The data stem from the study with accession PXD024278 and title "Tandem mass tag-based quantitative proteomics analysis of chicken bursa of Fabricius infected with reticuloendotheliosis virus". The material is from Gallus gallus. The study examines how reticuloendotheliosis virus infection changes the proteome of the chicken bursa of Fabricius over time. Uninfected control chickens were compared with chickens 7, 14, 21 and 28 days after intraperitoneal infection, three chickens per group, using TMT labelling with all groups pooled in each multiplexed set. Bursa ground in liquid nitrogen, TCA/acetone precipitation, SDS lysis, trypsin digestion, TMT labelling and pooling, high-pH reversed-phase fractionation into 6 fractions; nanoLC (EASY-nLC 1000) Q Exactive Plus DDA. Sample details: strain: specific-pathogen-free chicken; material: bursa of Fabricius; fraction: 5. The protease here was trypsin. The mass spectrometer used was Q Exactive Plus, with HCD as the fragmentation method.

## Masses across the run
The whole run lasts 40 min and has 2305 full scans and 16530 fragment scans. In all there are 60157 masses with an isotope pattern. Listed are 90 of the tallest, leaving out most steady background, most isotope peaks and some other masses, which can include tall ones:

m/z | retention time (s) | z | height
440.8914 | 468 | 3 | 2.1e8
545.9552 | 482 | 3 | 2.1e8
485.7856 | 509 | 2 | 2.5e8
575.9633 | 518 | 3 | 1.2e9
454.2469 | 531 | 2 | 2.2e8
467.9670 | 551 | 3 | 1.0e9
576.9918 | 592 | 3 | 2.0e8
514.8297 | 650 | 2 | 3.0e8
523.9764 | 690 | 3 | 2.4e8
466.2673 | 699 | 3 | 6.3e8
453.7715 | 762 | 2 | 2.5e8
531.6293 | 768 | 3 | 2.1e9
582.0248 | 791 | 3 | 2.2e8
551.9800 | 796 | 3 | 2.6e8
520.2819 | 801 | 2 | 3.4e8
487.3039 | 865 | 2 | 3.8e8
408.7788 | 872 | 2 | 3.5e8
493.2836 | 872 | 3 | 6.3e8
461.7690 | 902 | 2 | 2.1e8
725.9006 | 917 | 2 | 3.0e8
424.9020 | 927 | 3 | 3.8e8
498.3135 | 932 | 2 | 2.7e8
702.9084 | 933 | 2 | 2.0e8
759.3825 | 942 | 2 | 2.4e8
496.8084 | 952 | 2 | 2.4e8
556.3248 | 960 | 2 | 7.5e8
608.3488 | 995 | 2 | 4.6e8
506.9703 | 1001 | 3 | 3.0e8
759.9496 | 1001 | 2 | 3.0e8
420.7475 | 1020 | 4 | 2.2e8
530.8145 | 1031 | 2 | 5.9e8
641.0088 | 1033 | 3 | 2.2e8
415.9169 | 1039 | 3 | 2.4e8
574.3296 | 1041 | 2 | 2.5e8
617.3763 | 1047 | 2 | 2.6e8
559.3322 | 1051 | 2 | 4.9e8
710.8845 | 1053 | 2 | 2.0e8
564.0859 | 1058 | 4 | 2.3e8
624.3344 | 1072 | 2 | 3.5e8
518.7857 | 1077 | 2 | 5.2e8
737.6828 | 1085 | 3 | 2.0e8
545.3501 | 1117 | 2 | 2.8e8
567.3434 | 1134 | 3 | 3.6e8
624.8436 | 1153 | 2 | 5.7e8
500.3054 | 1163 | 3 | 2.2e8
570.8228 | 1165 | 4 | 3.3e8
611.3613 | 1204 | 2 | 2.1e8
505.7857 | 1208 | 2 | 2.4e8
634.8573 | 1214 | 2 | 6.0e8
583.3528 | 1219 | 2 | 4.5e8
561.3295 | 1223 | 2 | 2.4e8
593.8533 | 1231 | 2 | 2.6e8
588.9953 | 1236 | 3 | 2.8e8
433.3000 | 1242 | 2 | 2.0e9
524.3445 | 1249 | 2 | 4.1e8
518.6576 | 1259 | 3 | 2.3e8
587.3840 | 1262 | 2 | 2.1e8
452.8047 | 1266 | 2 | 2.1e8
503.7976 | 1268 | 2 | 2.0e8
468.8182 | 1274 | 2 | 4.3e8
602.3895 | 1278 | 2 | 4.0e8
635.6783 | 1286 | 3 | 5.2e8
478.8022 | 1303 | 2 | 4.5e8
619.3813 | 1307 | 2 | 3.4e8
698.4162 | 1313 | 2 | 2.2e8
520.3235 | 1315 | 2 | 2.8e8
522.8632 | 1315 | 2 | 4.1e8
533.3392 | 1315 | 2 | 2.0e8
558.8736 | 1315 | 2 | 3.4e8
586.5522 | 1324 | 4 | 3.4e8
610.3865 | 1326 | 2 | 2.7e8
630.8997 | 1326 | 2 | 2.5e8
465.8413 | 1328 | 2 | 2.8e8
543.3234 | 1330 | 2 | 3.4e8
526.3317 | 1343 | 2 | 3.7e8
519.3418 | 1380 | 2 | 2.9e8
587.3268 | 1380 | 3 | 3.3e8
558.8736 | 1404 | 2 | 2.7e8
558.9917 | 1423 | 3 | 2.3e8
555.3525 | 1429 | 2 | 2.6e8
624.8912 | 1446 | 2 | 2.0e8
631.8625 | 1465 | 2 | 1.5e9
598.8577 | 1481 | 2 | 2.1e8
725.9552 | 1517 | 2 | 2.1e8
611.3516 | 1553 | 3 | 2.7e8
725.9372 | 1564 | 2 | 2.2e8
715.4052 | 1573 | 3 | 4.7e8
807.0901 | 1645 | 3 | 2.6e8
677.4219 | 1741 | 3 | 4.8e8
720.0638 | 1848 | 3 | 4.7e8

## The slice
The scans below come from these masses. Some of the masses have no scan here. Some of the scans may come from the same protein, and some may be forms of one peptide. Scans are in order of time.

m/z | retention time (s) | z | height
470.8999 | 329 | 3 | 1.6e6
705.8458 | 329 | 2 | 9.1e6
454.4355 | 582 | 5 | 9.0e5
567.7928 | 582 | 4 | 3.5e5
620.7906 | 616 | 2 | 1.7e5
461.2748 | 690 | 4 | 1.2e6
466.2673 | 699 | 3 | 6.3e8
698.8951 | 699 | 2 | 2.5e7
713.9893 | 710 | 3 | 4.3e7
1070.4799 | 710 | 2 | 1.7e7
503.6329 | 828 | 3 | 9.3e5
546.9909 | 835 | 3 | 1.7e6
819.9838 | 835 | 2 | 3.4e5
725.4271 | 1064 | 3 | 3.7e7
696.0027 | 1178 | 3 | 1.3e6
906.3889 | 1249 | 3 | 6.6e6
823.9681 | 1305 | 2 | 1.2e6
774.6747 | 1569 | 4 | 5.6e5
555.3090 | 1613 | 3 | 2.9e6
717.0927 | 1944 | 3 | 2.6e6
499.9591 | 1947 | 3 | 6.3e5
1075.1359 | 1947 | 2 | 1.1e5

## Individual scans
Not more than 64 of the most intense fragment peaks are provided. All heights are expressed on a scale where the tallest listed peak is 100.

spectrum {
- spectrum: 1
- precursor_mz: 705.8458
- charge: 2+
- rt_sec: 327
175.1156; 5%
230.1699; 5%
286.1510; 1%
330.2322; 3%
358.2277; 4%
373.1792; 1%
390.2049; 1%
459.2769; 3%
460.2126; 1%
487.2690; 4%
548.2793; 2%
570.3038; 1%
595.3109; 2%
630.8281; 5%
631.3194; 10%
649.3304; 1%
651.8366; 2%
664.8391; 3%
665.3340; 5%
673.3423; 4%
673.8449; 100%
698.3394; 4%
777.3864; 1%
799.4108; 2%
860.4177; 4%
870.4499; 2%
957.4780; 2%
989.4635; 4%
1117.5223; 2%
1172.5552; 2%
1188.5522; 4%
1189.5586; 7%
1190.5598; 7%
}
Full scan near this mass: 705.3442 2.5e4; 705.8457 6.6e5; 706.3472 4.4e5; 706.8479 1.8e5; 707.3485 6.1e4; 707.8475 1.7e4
Peptide call: [TMT6plex]-QEM[Oxidation]QTASSQR
Estimated confidence: 98%
Also possible: -
Fragment ions: 175.1156 y1; 230.1699 intact tag; 286.1510 y2-NH3; 330.2322 a1; 358.2277 b1; 373.1792 y3-NH3; 390.2049 y3; 459.2769 a2; 460.2126 y4-NH3; 487.2690 b2; 548.2793 y5; 570.3038 b3-CH4SO; 631.3194 y6-H2O; 649.3304 y6; 673.8449 precursor-CH4SO^2; 777.3864 y7; 799.4108 b5-CH4SO; 860.4177 y8-CH4SO; 870.4499 b6-CH4SO; 957.4780 b7-CH4SO; 989.4635 y9-CH4SO

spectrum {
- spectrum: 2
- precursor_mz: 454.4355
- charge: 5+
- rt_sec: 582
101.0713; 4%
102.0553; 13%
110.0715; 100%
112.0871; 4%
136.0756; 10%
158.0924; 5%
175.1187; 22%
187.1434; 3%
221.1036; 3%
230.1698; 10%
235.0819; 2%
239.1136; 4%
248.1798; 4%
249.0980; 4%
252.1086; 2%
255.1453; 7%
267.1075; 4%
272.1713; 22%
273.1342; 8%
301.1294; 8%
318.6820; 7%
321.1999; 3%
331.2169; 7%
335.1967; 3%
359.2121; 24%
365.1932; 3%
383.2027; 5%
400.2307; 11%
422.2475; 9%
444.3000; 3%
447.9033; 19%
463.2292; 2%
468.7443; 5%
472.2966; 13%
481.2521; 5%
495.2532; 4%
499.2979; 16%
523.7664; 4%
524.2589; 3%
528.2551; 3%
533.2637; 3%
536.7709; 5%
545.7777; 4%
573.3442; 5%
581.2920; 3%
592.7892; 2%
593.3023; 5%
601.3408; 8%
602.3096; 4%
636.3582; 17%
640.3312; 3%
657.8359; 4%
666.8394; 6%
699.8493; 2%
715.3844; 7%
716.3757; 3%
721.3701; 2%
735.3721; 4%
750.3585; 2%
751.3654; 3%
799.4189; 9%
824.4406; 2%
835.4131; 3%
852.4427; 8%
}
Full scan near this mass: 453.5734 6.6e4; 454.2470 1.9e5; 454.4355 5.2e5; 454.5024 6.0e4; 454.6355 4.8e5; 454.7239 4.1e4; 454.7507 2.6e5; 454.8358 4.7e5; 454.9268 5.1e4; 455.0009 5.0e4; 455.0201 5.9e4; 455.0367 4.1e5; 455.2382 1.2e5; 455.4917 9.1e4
Peptide call: [TMT6plex]-ELENHHTLEHYHVQPR
Estimated confidence: 99%
Also possible: -
Fragment ions: 101.0713 imm(Q); 102.0553 imm(E); 110.0715 imm(H); 112.0871 imm(R-NH3); 136.0756 imm(Y); 158.0924 y1-NH3; 175.1187 y1; 221.1036 int(HT-H2O); 230.1698 intact tag; 239.1136 int(HT); 249.0980 int(EH-H2O); 252.1086 int(NH); 255.1453 y2-NH3; 267.1075 int(EH); 272.1713 y2; 273.1342 int(HY-CO); 301.1294 int(HY); 318.6820 y5^2; 331.2169 a1; 359.2121 b1; 365.1932 int(HVQ); 383.2027 y3-NH3; 400.2307 y3; 444.3000 a2; 468.7443 y7^2; 472.2966 b2; 495.2532 b6^2; 499.2979 y4; 524.2589 y8-H2O^2; 528.2551 int(YHVQ); 533.2637 y8^2; 536.7709 b7-H2O^2; 545.7777 b7^2; 573.3442 a3; 581.2920 y9-NH3^2; 601.3408 b3; 636.3582 y5; 640.3312 y10^2; 657.8359 b9-H2O^2; 666.8394 b9^2; 699.8493 y11-H2O^2; 715.3844 b4; 735.3721 b10^2; 799.4189 y6; 824.4406 a5; 835.4131 b5-NH3; 852.4427 b5

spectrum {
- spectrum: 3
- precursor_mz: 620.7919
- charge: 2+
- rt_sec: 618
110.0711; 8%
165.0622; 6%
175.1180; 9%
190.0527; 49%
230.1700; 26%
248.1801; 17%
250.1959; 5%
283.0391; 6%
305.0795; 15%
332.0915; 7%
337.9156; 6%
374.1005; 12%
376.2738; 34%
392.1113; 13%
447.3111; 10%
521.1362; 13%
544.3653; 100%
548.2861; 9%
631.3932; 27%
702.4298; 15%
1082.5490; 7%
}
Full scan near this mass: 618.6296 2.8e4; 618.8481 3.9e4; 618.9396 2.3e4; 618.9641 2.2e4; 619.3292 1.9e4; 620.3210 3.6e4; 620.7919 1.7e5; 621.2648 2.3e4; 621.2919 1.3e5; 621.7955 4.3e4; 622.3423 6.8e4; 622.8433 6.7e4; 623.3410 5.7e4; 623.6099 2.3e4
Peptide call: [Acetyl]-M[Oxidation]DSM[Oxidation]ASPAK[TMT6plex]
Estimated confidence: 99%
Also possible: -
Fragment ions: 190.0527 b1; 230.1700 intact tag; 305.0795 b2; 374.1005 b3-H2O; 376.2738 y1; 392.1113 b3; 447.3111 y2; 521.1362 b4-H2O; 544.3653 y3; 631.3932 y4; 702.4298 y5

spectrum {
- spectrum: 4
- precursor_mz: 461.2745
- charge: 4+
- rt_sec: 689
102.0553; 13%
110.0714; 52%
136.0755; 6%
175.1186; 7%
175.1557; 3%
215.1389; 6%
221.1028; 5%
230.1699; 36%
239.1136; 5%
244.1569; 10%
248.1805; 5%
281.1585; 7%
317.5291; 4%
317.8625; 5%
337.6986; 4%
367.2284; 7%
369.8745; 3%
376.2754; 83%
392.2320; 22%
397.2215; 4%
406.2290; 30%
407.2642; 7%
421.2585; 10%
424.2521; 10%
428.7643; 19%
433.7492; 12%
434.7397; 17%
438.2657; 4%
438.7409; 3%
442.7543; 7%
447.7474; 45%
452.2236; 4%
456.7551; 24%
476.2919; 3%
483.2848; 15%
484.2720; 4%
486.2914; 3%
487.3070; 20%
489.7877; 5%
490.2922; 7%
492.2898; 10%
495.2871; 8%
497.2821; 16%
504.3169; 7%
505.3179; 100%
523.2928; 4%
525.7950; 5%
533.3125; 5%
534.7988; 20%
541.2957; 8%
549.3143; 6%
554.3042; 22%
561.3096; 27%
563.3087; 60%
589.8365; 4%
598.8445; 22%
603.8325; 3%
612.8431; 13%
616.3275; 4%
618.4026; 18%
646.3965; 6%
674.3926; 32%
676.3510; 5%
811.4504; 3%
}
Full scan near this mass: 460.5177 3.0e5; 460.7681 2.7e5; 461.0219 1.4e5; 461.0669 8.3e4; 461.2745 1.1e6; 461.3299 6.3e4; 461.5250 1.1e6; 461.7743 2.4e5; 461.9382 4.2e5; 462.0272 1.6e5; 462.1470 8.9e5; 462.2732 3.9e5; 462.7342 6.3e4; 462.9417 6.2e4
Peptide call: [TMT6plex]-GHHLHTVGGVIEK[TMT6plex]
Estimated confidence: 98%
Also possible: -
Fragment ions: 102.0553 imm(E); 110.0714 imm(H); 221.1028 int(HT-H2O); 230.1699 intact tag; 239.1136 int(HT); 244.1569 y2-H2O^2; 281.1585 b3^2; 337.6986 b4^2; 376.2754 y1; 397.2215 b5-H2O^2; 406.2290 b5^2; 424.2521 b2; 447.7474 b6-H2O^2; 456.7551 b6^2; 487.3070 y2-H2O; 497.2821 b7-H2O^2; 505.3179 y2; 525.7950 b8-H2O^2; 533.3125 a3; 534.7988 b8^2; 554.3042 b9-H2O^2; 561.3096 b3; 563.3087 b9^2; 603.8325 b10-H2O^2; 612.8431 b10^2; 618.4026 y3; 646.3965 a4; 674.3926 b4; 811.4504 b5

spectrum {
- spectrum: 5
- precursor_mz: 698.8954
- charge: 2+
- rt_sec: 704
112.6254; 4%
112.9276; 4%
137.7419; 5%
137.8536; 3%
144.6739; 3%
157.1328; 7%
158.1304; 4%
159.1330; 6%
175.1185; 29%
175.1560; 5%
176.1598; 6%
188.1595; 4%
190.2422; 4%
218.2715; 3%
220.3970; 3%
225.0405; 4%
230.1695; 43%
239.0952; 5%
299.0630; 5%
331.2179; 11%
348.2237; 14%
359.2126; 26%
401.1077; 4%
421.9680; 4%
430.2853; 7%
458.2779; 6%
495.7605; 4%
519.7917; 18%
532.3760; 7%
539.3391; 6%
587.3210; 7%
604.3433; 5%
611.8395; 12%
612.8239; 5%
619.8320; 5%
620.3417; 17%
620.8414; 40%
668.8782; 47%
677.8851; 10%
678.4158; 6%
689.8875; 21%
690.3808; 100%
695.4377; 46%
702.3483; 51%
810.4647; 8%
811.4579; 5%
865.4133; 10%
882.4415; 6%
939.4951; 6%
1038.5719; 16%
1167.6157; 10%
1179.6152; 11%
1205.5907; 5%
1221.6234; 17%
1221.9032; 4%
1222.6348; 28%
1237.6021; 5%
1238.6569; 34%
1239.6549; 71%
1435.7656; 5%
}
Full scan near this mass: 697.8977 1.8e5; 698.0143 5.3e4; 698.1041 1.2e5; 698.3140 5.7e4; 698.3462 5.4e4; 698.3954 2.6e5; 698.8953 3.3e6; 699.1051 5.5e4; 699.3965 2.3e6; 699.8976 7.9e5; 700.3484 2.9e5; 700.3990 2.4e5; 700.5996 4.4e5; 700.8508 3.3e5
Peptide call: [TMT6plex]-EVEDYK[TMT6plex]R
Estimated confidence: 99%
Also possible: -
Fragment ions: 175.1185 y1; 230.1695 intact tag; 331.2179 a1; 359.2126 b1; 430.2853 a2; 458.2779 b2; 519.7917 y6^2; 532.3760 y2; 587.3210 b3; 611.8395 b6^2; 678.4158 y3-NH3; 689.8875 precursor-H2O^2; 690.3808 precursor-NH3^2; 695.4377 y3; 702.3483 b4; 810.4647 y4; 865.4133 b5; 1038.5719 y6

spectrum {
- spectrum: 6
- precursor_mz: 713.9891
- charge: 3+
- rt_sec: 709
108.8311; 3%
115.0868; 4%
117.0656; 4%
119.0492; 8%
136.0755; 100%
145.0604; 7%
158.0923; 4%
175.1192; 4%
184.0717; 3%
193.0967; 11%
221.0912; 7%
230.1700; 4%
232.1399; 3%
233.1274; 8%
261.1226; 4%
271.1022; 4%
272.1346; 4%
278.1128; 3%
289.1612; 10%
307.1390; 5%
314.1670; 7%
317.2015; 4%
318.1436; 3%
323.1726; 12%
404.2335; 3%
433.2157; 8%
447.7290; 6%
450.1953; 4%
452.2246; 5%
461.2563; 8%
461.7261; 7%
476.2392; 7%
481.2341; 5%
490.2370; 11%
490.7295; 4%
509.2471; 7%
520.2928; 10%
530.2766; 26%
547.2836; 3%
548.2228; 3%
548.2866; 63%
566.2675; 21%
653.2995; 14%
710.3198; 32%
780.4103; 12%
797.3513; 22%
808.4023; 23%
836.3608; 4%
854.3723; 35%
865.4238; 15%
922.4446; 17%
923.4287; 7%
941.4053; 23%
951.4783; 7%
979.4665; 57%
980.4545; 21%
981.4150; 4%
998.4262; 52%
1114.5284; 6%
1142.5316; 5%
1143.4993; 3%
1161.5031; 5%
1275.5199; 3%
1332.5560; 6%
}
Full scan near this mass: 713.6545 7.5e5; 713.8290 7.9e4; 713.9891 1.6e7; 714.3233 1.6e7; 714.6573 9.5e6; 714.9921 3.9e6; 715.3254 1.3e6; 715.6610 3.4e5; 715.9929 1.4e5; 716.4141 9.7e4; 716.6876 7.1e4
Peptide call: [TMT6plex]-SSGSPYGGGYGSGSGSGGYGGR
Estimated confidence: 99%
Also possible: -
Fragment ions: 117.0656 int(SG-CO); 136.0755 imm(Y); 145.0604 int(SG); 158.0923 y1-NH3; 175.1192 y1; 193.0967 int(YG-CO); 221.0912 int(YG); 230.1700 intact tag; 232.1399 y2; 233.1274 int(PY-CO); 261.1226 int(PY); 272.1346 y3-NH3; 278.1128 int(YGG); 289.1612 y3; 317.2015 b1; 318.1436 int(PYG); 404.2335 b2; 452.2246 y4; 461.2563 b3; 509.2471 y5; 520.2928 a4; 530.2766 b4-H2O; 548.2866 b4; 566.2675 y6; 653.2995 y7; 710.3198 y8; 780.4103 a6; 797.3513 y9; 808.4023 b6; 836.3608 y10-H2O; 854.3723 y10; 865.4238 b7; 922.4446 b8; 941.4053 y11; 979.4665 b9; 998.4262 y12; 1114.5284 a10; 1142.5316 b10; 1332.5560 y16

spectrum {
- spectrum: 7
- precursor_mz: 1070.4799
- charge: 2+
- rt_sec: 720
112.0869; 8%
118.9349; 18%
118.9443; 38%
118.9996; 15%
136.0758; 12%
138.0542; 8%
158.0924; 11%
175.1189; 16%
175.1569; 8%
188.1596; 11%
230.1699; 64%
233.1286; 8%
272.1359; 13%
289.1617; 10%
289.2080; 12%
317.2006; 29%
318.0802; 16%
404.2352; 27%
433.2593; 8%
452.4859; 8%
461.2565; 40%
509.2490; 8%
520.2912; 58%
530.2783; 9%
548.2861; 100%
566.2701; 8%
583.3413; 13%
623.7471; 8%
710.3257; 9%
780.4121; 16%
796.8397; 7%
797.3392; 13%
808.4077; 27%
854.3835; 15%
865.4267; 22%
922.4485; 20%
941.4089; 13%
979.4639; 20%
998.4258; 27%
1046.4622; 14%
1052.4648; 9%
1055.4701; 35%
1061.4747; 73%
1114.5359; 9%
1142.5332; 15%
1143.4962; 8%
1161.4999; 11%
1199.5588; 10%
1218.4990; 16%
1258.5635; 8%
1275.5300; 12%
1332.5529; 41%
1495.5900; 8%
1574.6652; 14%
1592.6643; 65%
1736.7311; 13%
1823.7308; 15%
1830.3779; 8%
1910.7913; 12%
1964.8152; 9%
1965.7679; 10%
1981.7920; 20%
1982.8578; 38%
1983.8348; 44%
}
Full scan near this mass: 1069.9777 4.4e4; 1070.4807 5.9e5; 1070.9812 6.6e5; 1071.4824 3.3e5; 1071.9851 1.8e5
Same neutral mass as scan 6, in a different charge state and at about the same time. Recurring here: scan 6's y5, y6, y8, y9, y10, y11, y12 and y16.
Peptide call: [TMT6plex]-SSGSPYGGGYGSGSGSGGYGGR
Estimated confidence: 99%
Also possible: -
Fragment ions: 112.0869 imm(R-NH3); 136.0758 imm(Y); 158.0924 y1-NH3; 175.1189 y1; 230.1699 intact tag; 272.1359 y3-NH3; 289.1617 y3; 289.2080 a1; 317.2006 b1; 404.2352 b2; 433.2593 a3; 461.2565 b3; 509.2490 y5; 520.2912 a4; 530.2783 b4-H2O; 548.2861 b4; 566.2701 y6; 710.3257 y8; 780.4121 a6; 796.8397 y18^2; 797.3392 y9; 808.4077 b6; 854.3835 y10; 865.4267 b7; 922.4485 b8; 941.4089 y11; 979.4639 b9; 998.4258 y12; 1061.4747 precursor-H2O^2; 1114.5359 a10; 1142.5332 b10; 1143.4962 y13-H2O; 1161.4999 y13; 1199.5588 b11; 1218.4990 y14; 1275.5300 y15; 1332.5529 y16; 1495.5900 y17; 1574.6652 b16; 1592.6643 y18; 1736.7311 y20; 1823.7308 y21

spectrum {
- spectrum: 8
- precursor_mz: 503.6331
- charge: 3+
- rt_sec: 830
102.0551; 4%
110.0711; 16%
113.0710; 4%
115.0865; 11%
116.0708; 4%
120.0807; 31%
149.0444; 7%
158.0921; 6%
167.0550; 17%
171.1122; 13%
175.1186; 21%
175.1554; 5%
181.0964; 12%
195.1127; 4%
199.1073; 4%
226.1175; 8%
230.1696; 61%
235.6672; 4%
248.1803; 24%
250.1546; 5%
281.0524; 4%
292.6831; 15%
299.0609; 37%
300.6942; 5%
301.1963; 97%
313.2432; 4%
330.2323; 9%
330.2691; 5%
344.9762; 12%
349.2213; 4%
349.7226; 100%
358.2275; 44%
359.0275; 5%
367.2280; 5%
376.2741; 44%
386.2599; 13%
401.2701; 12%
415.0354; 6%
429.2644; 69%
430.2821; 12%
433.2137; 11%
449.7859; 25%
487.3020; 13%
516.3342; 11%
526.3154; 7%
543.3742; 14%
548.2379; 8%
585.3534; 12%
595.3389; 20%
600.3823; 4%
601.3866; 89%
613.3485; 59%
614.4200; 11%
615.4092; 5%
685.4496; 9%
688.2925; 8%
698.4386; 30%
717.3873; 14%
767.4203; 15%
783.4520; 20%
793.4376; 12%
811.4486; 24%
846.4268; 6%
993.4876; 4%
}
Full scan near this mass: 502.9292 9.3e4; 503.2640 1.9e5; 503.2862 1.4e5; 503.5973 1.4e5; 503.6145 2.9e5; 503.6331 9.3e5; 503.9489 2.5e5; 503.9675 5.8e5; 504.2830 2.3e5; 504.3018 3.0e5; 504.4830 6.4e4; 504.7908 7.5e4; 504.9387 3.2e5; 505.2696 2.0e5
Peptide call: [TMT6plex]-QAPSPTPPQK[TMT6plex]
Estimated confidence: 99%
Also possible: -
Fragment ions: 171.1122 int(PT-CO); 181.0964 int(PT-H2O); 195.1127 int(PP); 199.1073 int(PT); 226.1175 int(PQ); 230.1696 intact tag; 292.6831 y3-NH3^2; 301.1963 y3^2; 330.2323 a1; 349.7226 y4^2; 358.2275 b1; 376.2741 y1; 401.2701 a2; 429.2644 b2; 487.3020 y2-NH3; 526.3154 b3; 585.3534 a4; 595.3389 b4-H2O; 601.3866 y3; 613.3485 b4; 698.4386 y4; 783.4520 a6; 793.4376 b6-H2O; 811.4486 b6

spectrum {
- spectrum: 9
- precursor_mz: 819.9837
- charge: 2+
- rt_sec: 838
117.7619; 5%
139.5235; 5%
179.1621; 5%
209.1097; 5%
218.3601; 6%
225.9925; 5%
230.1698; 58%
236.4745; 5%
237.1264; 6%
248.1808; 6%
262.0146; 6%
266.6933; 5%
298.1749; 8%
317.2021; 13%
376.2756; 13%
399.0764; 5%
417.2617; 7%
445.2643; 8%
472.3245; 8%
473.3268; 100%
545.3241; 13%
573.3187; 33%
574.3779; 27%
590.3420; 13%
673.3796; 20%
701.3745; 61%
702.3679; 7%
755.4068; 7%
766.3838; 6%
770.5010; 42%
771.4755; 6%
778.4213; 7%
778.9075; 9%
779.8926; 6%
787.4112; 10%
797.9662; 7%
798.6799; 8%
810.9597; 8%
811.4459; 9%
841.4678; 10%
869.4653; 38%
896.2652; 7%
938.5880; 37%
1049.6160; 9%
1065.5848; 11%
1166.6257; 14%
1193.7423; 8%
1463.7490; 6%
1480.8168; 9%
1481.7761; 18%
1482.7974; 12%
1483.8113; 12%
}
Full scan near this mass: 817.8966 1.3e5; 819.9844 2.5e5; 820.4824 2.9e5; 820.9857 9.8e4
Peptide call: [TMT6plex]-SQQQPAPVTPK[TMT6plex]
Estimated confidence: 99%
Also possible: -
Fragment ions: 230.1698 intact tag; 298.1749 int(PVT); 317.2021 b1; 376.2756 y1; 417.2617 a2; 445.2643 b2; 473.3268 y2; 545.3241 a3; 573.3187 b3; 574.3779 y3; 673.3796 a4; 701.3745 b4; 770.5010 y5; 841.4678 a6; 869.4653 b6; 938.5880 y7; 1049.6160 y8-NH3; 1065.5848 b8; 1166.6257 b9

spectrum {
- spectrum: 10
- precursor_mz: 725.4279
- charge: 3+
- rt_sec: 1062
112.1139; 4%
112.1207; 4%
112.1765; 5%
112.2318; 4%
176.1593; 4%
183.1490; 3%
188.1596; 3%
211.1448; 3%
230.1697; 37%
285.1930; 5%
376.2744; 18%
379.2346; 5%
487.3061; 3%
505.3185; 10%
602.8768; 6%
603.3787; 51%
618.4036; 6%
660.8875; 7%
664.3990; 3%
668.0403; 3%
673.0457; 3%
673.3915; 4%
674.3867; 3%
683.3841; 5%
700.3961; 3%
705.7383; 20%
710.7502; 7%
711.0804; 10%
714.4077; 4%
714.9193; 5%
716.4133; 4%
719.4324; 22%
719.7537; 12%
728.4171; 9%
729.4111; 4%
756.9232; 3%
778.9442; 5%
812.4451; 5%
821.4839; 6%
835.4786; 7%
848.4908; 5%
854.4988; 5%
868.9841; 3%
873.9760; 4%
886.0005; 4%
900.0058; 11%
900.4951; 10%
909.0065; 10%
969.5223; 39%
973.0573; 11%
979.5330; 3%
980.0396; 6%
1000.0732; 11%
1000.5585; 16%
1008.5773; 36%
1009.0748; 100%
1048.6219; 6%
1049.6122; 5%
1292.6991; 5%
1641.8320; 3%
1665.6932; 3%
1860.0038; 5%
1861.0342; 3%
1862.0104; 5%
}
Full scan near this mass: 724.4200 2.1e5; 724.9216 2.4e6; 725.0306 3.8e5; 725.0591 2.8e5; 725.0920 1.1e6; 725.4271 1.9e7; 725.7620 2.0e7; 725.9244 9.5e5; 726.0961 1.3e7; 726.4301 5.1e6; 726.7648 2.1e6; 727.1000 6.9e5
Peptide call: unassigned

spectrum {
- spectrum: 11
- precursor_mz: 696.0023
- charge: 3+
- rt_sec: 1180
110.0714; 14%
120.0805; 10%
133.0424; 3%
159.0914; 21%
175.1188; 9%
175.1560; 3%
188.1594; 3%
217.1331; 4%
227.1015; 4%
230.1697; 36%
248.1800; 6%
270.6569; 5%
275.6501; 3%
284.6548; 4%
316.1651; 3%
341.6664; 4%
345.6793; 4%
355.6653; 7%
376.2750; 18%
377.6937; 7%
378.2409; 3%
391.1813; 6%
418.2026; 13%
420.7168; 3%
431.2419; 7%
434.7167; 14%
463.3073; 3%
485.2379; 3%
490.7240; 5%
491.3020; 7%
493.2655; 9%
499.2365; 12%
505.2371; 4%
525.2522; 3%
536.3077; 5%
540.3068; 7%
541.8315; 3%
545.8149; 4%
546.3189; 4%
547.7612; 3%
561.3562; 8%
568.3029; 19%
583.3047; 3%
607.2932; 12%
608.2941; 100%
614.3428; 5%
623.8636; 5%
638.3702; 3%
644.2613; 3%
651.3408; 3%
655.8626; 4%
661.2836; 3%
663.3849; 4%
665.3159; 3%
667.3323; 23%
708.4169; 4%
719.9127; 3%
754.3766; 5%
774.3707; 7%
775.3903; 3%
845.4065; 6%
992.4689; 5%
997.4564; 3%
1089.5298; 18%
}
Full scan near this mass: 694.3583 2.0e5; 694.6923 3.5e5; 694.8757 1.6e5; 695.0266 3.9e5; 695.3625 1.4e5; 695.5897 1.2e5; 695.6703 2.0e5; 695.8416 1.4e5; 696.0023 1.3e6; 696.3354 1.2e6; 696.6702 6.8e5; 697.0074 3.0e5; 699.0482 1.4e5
Peptide call: [TMT6plex]-SGGHWNEPFALQDGGER
Estimated confidence: 99%
Also possible: -
Fragment ions: 110.0714 imm(H); 120.0805 imm(F); 159.0914 imm(W); 175.1188 y1; 230.1697 intact tag; 275.6501 b4-H2O^2; 284.6548 b4^2; 316.1651 int(PFA); 377.6937 b5^2; 418.2026 y4; 431.2419 b3; 434.7167 b6^2; 490.7240 b7-NH3^2; 499.2365 b7^2; 540.3068 a4; 547.7612 b8^2; 568.3029 b4; 644.2613 y6-NH3; 661.2836 y6; 754.3766 b5; 774.3707 y7; 845.4065 y8; 992.4689 y9; 997.4564 b7; 1089.5298 y10

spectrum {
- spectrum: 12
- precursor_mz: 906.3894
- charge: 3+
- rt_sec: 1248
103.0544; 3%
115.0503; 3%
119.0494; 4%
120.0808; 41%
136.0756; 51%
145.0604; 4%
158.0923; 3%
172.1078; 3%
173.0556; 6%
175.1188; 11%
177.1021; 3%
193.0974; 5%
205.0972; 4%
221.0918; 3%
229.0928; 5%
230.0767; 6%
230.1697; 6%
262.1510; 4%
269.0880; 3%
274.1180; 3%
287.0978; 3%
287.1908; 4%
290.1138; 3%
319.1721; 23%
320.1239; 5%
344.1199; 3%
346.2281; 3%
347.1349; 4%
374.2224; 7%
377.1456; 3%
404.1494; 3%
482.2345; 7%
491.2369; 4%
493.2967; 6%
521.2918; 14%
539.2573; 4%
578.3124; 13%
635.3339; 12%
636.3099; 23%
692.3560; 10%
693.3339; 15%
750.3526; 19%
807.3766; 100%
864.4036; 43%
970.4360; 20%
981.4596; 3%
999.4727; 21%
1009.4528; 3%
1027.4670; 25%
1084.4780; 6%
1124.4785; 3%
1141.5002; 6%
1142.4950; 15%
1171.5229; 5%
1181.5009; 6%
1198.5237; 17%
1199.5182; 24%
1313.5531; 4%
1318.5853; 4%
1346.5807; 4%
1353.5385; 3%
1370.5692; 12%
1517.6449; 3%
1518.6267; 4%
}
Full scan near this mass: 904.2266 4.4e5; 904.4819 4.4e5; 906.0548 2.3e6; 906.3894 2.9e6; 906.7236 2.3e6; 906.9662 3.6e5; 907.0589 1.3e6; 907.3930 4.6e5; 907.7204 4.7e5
Peptide call: [TMT6plex]-GSFGGGDGYN[Deamidated]GFGDGGNYGGGPGYGSR with an M+1 precursor
Estimated confidence: 90%
Also possible: -
Fragment ions: 115.0503 int(GG); 120.0808 imm(F); 136.0756 imm(Y); 145.0604 int(GS); 158.0923 y1-NH3; 173.0556 int(GD); 175.1188 y1; 177.1021 int(FG-CO); 193.0974 int(GY-CO); 205.0972 int(FG); 221.0918 int(GY); 229.0928 int(GGN); 230.0767 int(GGD); 230.1697 intact tag; 262.1510 y2; 287.0978 int(GGGD); 287.1908 b1; 319.1721 y3; 320.1239 int(N[Deamidated]GF); 344.1199 int(DGGN); 346.2281 a2; 374.2224 b2; 377.1456 int(N[Deamidated]GFG); 482.2345 y4; 493.2967 a3; 521.2918 b3; 539.2573 y5; 578.3124 b4; 635.3339 b5; 636.3099 y6; 692.3560 b6; 693.3339 y7; 750.3526 y8; 807.3766 b7; 864.4036 b8; 970.4360 y10; 999.4727 a9; 1009.4528 b9-H2O; 1027.4670 b9; 1084.4780 y11; 1124.4785 b10-H2O; 1141.5002 y12; 1142.4950 b10; 1171.5229 a11; 1181.5009 b11-H2O; 1198.5237 y13; 1199.5182 b11; 1313.5531 y14; 1318.5853 a12; 1346.5807 b12; 1353.5385 y15-NH3; 1370.5692 y15; 1517.6449 y16; 1518.6267 b14

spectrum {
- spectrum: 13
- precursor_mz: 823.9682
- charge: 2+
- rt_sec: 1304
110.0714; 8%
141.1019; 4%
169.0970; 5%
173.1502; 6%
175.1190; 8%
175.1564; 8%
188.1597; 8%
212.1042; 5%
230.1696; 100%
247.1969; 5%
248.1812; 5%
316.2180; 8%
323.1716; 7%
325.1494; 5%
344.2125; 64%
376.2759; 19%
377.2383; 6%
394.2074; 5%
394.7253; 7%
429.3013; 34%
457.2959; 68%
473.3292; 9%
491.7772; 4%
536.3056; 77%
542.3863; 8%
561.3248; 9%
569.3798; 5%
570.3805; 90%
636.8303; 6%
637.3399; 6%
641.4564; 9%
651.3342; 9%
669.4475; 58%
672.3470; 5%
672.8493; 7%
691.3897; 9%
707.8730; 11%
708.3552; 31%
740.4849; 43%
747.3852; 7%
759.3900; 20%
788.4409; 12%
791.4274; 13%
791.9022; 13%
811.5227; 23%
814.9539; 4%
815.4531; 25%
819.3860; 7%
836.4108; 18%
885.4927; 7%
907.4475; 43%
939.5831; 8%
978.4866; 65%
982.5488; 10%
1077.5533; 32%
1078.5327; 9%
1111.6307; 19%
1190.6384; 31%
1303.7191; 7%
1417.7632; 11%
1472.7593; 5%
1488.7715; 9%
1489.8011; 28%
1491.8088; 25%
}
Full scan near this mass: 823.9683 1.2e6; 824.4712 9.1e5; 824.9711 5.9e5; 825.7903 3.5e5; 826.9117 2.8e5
Peptide call: [TMT6plex]-NILVAAQGDC[Carbamidomethyl]K[TMT6plex]
Estimated confidence: 99%
Also possible: -
Fragment ions: 230.1696 intact tag; 316.2180 a1; 344.2125 b1; 376.2759 y1; 429.3013 a2; 457.2959 b2; 536.3056 y2; 542.3863 a3; 570.3805 b3; 641.4564 a4; 651.3342 y3; 669.4475 b4; 708.3552 y4; 740.4849 b5; 811.5227 b6; 815.4531 precursor-NH3^2; 819.3860 y5-NH3; 836.4108 y5; 907.4475 y6; 939.5831 b7; 978.4866 y7; 1077.5533 y8; 1111.6307 b9; 1190.6384 y9; 1303.7191 y10

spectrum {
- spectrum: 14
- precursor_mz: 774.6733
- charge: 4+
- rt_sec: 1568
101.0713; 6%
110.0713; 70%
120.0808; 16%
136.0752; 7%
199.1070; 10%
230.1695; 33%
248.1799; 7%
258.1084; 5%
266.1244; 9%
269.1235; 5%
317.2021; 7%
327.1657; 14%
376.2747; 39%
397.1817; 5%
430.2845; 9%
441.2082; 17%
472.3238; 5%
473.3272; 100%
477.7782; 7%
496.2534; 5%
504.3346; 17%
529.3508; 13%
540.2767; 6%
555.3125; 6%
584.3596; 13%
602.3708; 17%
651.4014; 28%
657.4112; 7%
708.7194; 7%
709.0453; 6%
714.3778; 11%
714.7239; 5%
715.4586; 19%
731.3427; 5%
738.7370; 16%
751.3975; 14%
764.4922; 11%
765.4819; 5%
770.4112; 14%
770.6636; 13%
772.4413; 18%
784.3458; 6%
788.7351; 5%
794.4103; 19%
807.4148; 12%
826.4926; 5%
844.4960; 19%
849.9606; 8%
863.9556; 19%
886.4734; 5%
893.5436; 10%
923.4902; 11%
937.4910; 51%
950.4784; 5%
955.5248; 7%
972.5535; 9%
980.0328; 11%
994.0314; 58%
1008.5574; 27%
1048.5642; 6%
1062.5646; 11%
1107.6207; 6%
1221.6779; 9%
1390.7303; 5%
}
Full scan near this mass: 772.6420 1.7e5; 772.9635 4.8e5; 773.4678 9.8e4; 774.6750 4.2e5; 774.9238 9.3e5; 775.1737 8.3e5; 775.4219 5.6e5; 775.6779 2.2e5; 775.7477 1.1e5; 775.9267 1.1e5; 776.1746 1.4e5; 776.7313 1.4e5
Peptide call: [TMT6plex]-SLVQN[Deamidated]NC[Carbamidomethyl]LSRPNIFLHQEIEPK[TMT6plex]
Estimated confidence: 95%
Also possible: -
Fragment ions: 101.0713 imm(Q); 110.0713 imm(H); 120.0808 imm(F); 230.1695 intact tag; 258.1084 int(QE); 266.1244 int(HQ); 317.2021 b1; 376.2747 y1; 430.2845 b2; 473.3272 y2; 477.7782 y6-H2O^2; 529.3508 b3; 555.3125 y7^2; 584.3596 y3-H2O; 602.3708 y3; 657.4112 b4; 715.4586 y4; 751.3975 b17^3; 770.4112 precursor-NH3^4; 770.6636 precursor-NH3^4 M+1; 772.4413 b5; 794.4103 b18^3; 807.4148 b12^2; 826.4926 y5-H2O; 844.4960 y5; 863.9556 b13^2; 886.4734 b6; 937.4910 b14^2; 955.5248 y6-NH3; 972.5535 y6; 994.0314 b15^2; 1062.5646 b16^2

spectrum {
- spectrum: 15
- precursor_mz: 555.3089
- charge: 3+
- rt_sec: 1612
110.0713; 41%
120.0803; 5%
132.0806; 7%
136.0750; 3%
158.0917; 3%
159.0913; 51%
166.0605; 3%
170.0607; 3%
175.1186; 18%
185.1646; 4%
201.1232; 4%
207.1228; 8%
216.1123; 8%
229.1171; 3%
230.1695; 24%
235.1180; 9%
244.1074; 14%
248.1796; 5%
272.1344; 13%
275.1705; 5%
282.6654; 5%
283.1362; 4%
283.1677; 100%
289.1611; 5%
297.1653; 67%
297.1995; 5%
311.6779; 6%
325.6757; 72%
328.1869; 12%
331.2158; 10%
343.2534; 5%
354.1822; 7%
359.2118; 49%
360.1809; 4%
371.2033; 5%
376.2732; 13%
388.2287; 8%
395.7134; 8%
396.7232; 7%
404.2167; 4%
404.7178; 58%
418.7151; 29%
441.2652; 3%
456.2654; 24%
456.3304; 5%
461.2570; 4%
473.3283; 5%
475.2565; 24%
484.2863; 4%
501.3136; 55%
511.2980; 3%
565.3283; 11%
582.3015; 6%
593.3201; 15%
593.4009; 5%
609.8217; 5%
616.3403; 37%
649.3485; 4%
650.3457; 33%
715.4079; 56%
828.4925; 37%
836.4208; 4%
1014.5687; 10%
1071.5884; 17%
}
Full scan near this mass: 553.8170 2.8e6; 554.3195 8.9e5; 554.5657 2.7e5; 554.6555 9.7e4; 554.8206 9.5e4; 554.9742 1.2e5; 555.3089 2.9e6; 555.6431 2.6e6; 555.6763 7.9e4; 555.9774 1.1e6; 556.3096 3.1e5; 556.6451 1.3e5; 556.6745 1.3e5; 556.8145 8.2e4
Peptide call: [TMT6plex]-EPHGWLVDLVNR
Estimated confidence: 99%
Also possible: -
Fragment ions: 110.0713 imm(H); 158.0917 y1-NH3; 159.0913 imm(W); 175.1186 y1; 201.1232 int(DL-CO); 207.1228 int(PH-CO); 216.1123 int(GW-CO); 229.1171 int(DL); 230.1695 intact tag; 235.1180 int(PH); 244.1074 int(GW); 272.1344 y2-NH3; 289.1611 y2; 297.1653 b3^2; 325.6757 b4^2; 328.1869 int(LVD); 331.2158 a1; 359.2118 b1; 371.2033 y3-NH3; 388.2287 y3; 418.7151 b5^2; 456.2654 b2; 475.2565 b6^2; 484.2863 y4-NH3; 501.3136 y4; 565.3283 a3; 582.3015 b8^2; 593.3201 b3; 616.3403 y5; 650.3457 b4; 715.4079 y6; 828.4925 y7; 836.4208 b5; 1014.5687 y8; 1071.5884 y9

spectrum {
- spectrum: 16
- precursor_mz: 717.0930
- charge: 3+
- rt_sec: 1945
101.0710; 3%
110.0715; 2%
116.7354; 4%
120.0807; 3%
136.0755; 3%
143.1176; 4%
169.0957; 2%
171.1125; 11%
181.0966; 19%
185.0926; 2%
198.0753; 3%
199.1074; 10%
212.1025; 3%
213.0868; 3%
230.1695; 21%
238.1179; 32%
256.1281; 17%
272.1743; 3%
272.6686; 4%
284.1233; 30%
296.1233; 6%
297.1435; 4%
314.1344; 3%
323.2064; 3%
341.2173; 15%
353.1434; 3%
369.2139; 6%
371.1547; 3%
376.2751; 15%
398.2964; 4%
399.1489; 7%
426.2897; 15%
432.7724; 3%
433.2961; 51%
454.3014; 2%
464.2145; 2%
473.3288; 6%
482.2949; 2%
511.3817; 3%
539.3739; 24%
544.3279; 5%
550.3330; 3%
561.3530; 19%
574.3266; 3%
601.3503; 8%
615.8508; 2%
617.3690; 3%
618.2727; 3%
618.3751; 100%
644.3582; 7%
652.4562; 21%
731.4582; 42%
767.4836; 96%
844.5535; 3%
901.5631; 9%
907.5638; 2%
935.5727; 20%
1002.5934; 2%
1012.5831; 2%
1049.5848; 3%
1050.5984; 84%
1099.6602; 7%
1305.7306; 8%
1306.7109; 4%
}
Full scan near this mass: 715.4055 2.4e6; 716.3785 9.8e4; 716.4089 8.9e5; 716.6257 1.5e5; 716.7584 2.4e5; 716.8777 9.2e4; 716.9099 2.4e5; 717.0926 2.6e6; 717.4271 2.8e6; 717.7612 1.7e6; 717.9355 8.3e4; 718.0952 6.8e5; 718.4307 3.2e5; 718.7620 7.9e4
Peptide call: [TMT6plex]-PVILDPADPTGILGQGK[TMT6plex]
Estimated confidence: 99%
Also possible: -
Fragment ions: 101.0710 imm(Q); 143.1176 int(GI-CO); 169.0957 int(PA); 171.1125 int(GI); 181.0966 int(PT-H2O); 185.0926 int(DP-CO); 199.1074 int(PT); 213.0868 int(DP); 230.1695 intact tag; 238.1179 int(PTG-H2O); 256.1281 int(PTG); 272.6686 y3-NH3^2; 284.1233 int(DPA); 296.1233 int(DPT-H2O); 314.1344 int(DPT); 341.2173 int(GILG); 369.2139 int(PTGI); 371.1547 int(DPTG); 376.2751 y1; 398.2964 a2; 399.1489 int(DPAD); 426.2897 b2; 433.2961 y2; 482.2949 int(PTGIL); 511.3817 a3; 539.3739 b3; 544.3279 y3-NH3; 550.3330 y9^2; 561.3530 y3; 601.3503 y4-NH3; 618.3751 y4; 652.4562 b4; 731.4582 y5; 767.4836 b5; 901.5631 y7; 935.5727 b7; 1050.5984 b8; 1099.6602 y9; 1305.7306 b11

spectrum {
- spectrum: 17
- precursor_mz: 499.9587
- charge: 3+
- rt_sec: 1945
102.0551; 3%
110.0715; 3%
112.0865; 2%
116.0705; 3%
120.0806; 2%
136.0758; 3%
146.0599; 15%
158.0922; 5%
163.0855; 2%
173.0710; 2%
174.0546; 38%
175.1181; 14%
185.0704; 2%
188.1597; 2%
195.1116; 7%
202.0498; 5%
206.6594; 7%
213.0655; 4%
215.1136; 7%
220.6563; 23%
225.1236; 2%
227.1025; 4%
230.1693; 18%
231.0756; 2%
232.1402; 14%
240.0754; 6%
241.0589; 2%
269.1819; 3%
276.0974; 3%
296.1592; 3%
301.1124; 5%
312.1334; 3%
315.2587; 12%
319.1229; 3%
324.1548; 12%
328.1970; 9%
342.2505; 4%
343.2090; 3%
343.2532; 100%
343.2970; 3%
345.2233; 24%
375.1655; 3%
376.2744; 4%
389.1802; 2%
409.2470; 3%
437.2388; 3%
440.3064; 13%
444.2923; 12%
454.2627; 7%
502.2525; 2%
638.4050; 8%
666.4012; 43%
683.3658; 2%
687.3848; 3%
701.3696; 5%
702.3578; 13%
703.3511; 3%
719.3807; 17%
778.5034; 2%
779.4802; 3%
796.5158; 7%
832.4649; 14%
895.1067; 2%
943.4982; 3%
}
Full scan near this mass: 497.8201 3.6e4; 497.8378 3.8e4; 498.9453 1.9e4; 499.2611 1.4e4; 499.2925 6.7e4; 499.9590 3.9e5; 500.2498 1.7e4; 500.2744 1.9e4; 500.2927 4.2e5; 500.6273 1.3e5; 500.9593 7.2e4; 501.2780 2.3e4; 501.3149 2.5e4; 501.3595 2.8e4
Peptide call: no reliable match

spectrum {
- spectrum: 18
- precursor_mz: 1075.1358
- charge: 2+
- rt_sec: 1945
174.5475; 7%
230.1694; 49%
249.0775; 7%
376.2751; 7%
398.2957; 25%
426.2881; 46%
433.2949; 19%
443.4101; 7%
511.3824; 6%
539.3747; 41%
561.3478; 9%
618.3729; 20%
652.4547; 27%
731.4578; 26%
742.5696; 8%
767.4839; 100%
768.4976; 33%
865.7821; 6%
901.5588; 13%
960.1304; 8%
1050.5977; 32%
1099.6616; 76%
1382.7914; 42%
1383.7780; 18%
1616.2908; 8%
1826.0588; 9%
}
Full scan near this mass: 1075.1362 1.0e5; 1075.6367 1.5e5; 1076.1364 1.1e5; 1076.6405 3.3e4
The same neutral mass as scan 16, in a different charge state and at about the same time. The peaks in common include that scan's b8, y1, y2, y3, y4, y5, y7 and y9.
Peptide call: [TMT6plex]-PVILDPADPTGILGQGK[TMT6plex]
Estimated confidence: 99%
Also possible: -
Fragment ions: 230.1694 intact tag; 376.2751 y1; 398.2957 a2; 426.2881 b2; 433.2949 y2; 511.3824 a3; 539.3747 b3; 561.3478 y3; 618.3729 y4; 652.4547 b4; 731.4578 y5; 767.4839 b5; 901.5588 y7; 1050.5977 b8; 1099.6616 y9; 1382.7914 y12

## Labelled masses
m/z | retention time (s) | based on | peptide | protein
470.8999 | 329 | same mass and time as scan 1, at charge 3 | [TMT6plex]-QEM[Oxidation]QTASSQR | HNRNPA3
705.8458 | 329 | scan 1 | [TMT6plex]-QEM[Oxidation]QTASSQR | HNRNPA3
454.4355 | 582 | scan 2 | [TMT6plex]-ELENHHTLEHYHVQPR | OASL
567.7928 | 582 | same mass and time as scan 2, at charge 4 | [TMT6plex]-ELENHHTLEHYHVQPR | OASL
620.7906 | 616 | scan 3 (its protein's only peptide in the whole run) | [Acetyl]-M[Oxidation]DSM[Oxidation]ASPAK[TMT6plex] | KPNA6 (rests on one peptide)
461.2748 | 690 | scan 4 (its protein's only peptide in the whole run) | [TMT6plex]-GHHLHTVGGVIEK[TMT6plex] | RELL1 (rests on one peptide)
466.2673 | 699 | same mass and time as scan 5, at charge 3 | [TMT6plex]-EVEDYK[TMT6plex]R | HNRNPA3
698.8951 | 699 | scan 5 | [TMT6plex]-EVEDYK[TMT6plex]R | HNRNPA3
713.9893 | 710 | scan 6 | [TMT6plex]-SSGSPYGGGYGSGSGSGGYGGR | HNRNPA3
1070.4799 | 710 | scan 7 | [TMT6plex]-SSGSPYGGGYGSGSGSGGYGGR | HNRNPA3
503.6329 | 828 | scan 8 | [TMT6plex]-QAPSPTPPQK[TMT6plex] | GBA2
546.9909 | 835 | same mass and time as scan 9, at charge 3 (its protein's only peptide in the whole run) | [TMT6plex]-SQQQPAPVTPK[TMT6plex] | KAT7 (rests on one peptide)
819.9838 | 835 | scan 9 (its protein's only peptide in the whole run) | [TMT6plex]-SQQQPAPVTPK[TMT6plex] | KAT7 (rests on one peptide)
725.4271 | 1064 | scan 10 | no label | -
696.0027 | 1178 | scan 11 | [TMT6plex]-SGGHWNEPFALQDGGER | GBA2
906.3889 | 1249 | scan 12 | [TMT6plex]-GSFGGGDGYN[Deamidated]GFGDGGNYGGGPGYGSR with an M+1 precursor | HNRNPA3
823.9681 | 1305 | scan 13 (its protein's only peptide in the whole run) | [TMT6plex]-NILVAAQGDC[Carbamidomethyl]K[TMT6plex] | AGRN (rests on one peptide)
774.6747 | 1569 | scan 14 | [TMT6plex]-SLVQN[Deamidated]NC[Carbamidomethyl]LSRPNIFLHQEIEPK[TMT6plex] | SMARCC2
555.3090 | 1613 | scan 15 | [TMT6plex]-EPHGWLVDLVNR | USP24
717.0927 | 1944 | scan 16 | [TMT6plex]-PVILDPADPTGILGQGK[TMT6plex] | OASL
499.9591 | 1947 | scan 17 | no label | -
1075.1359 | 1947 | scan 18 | [TMT6plex]-PVILDPADPTGILGQGK[TMT6plex] | OASL

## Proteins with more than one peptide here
- Scans 1, 5, 6, 7 and 12: 4 peptides of Heterogeneous nuclear ribonucleoprotein A3 (HNRNPA3, A0A8V0ZQZ3). These scans cover residues 9-15, 203-212, 262-288 and 360-381 of its 383 residues.
- Scans 2, 16 and 18: 2 peptides of 2'-5' oligoadenylate synthase (OASL, A0A8V1A4X0). These scans cover residues 301-317 and 478-493 of its 516 residues.
- Scans 8 and 11: 2 peptides of Non-lysosomal glucosylceramidase (GBA2, A0A8V0Y789). These scans cover residues 241-257 and 837-846 of its 851 residues.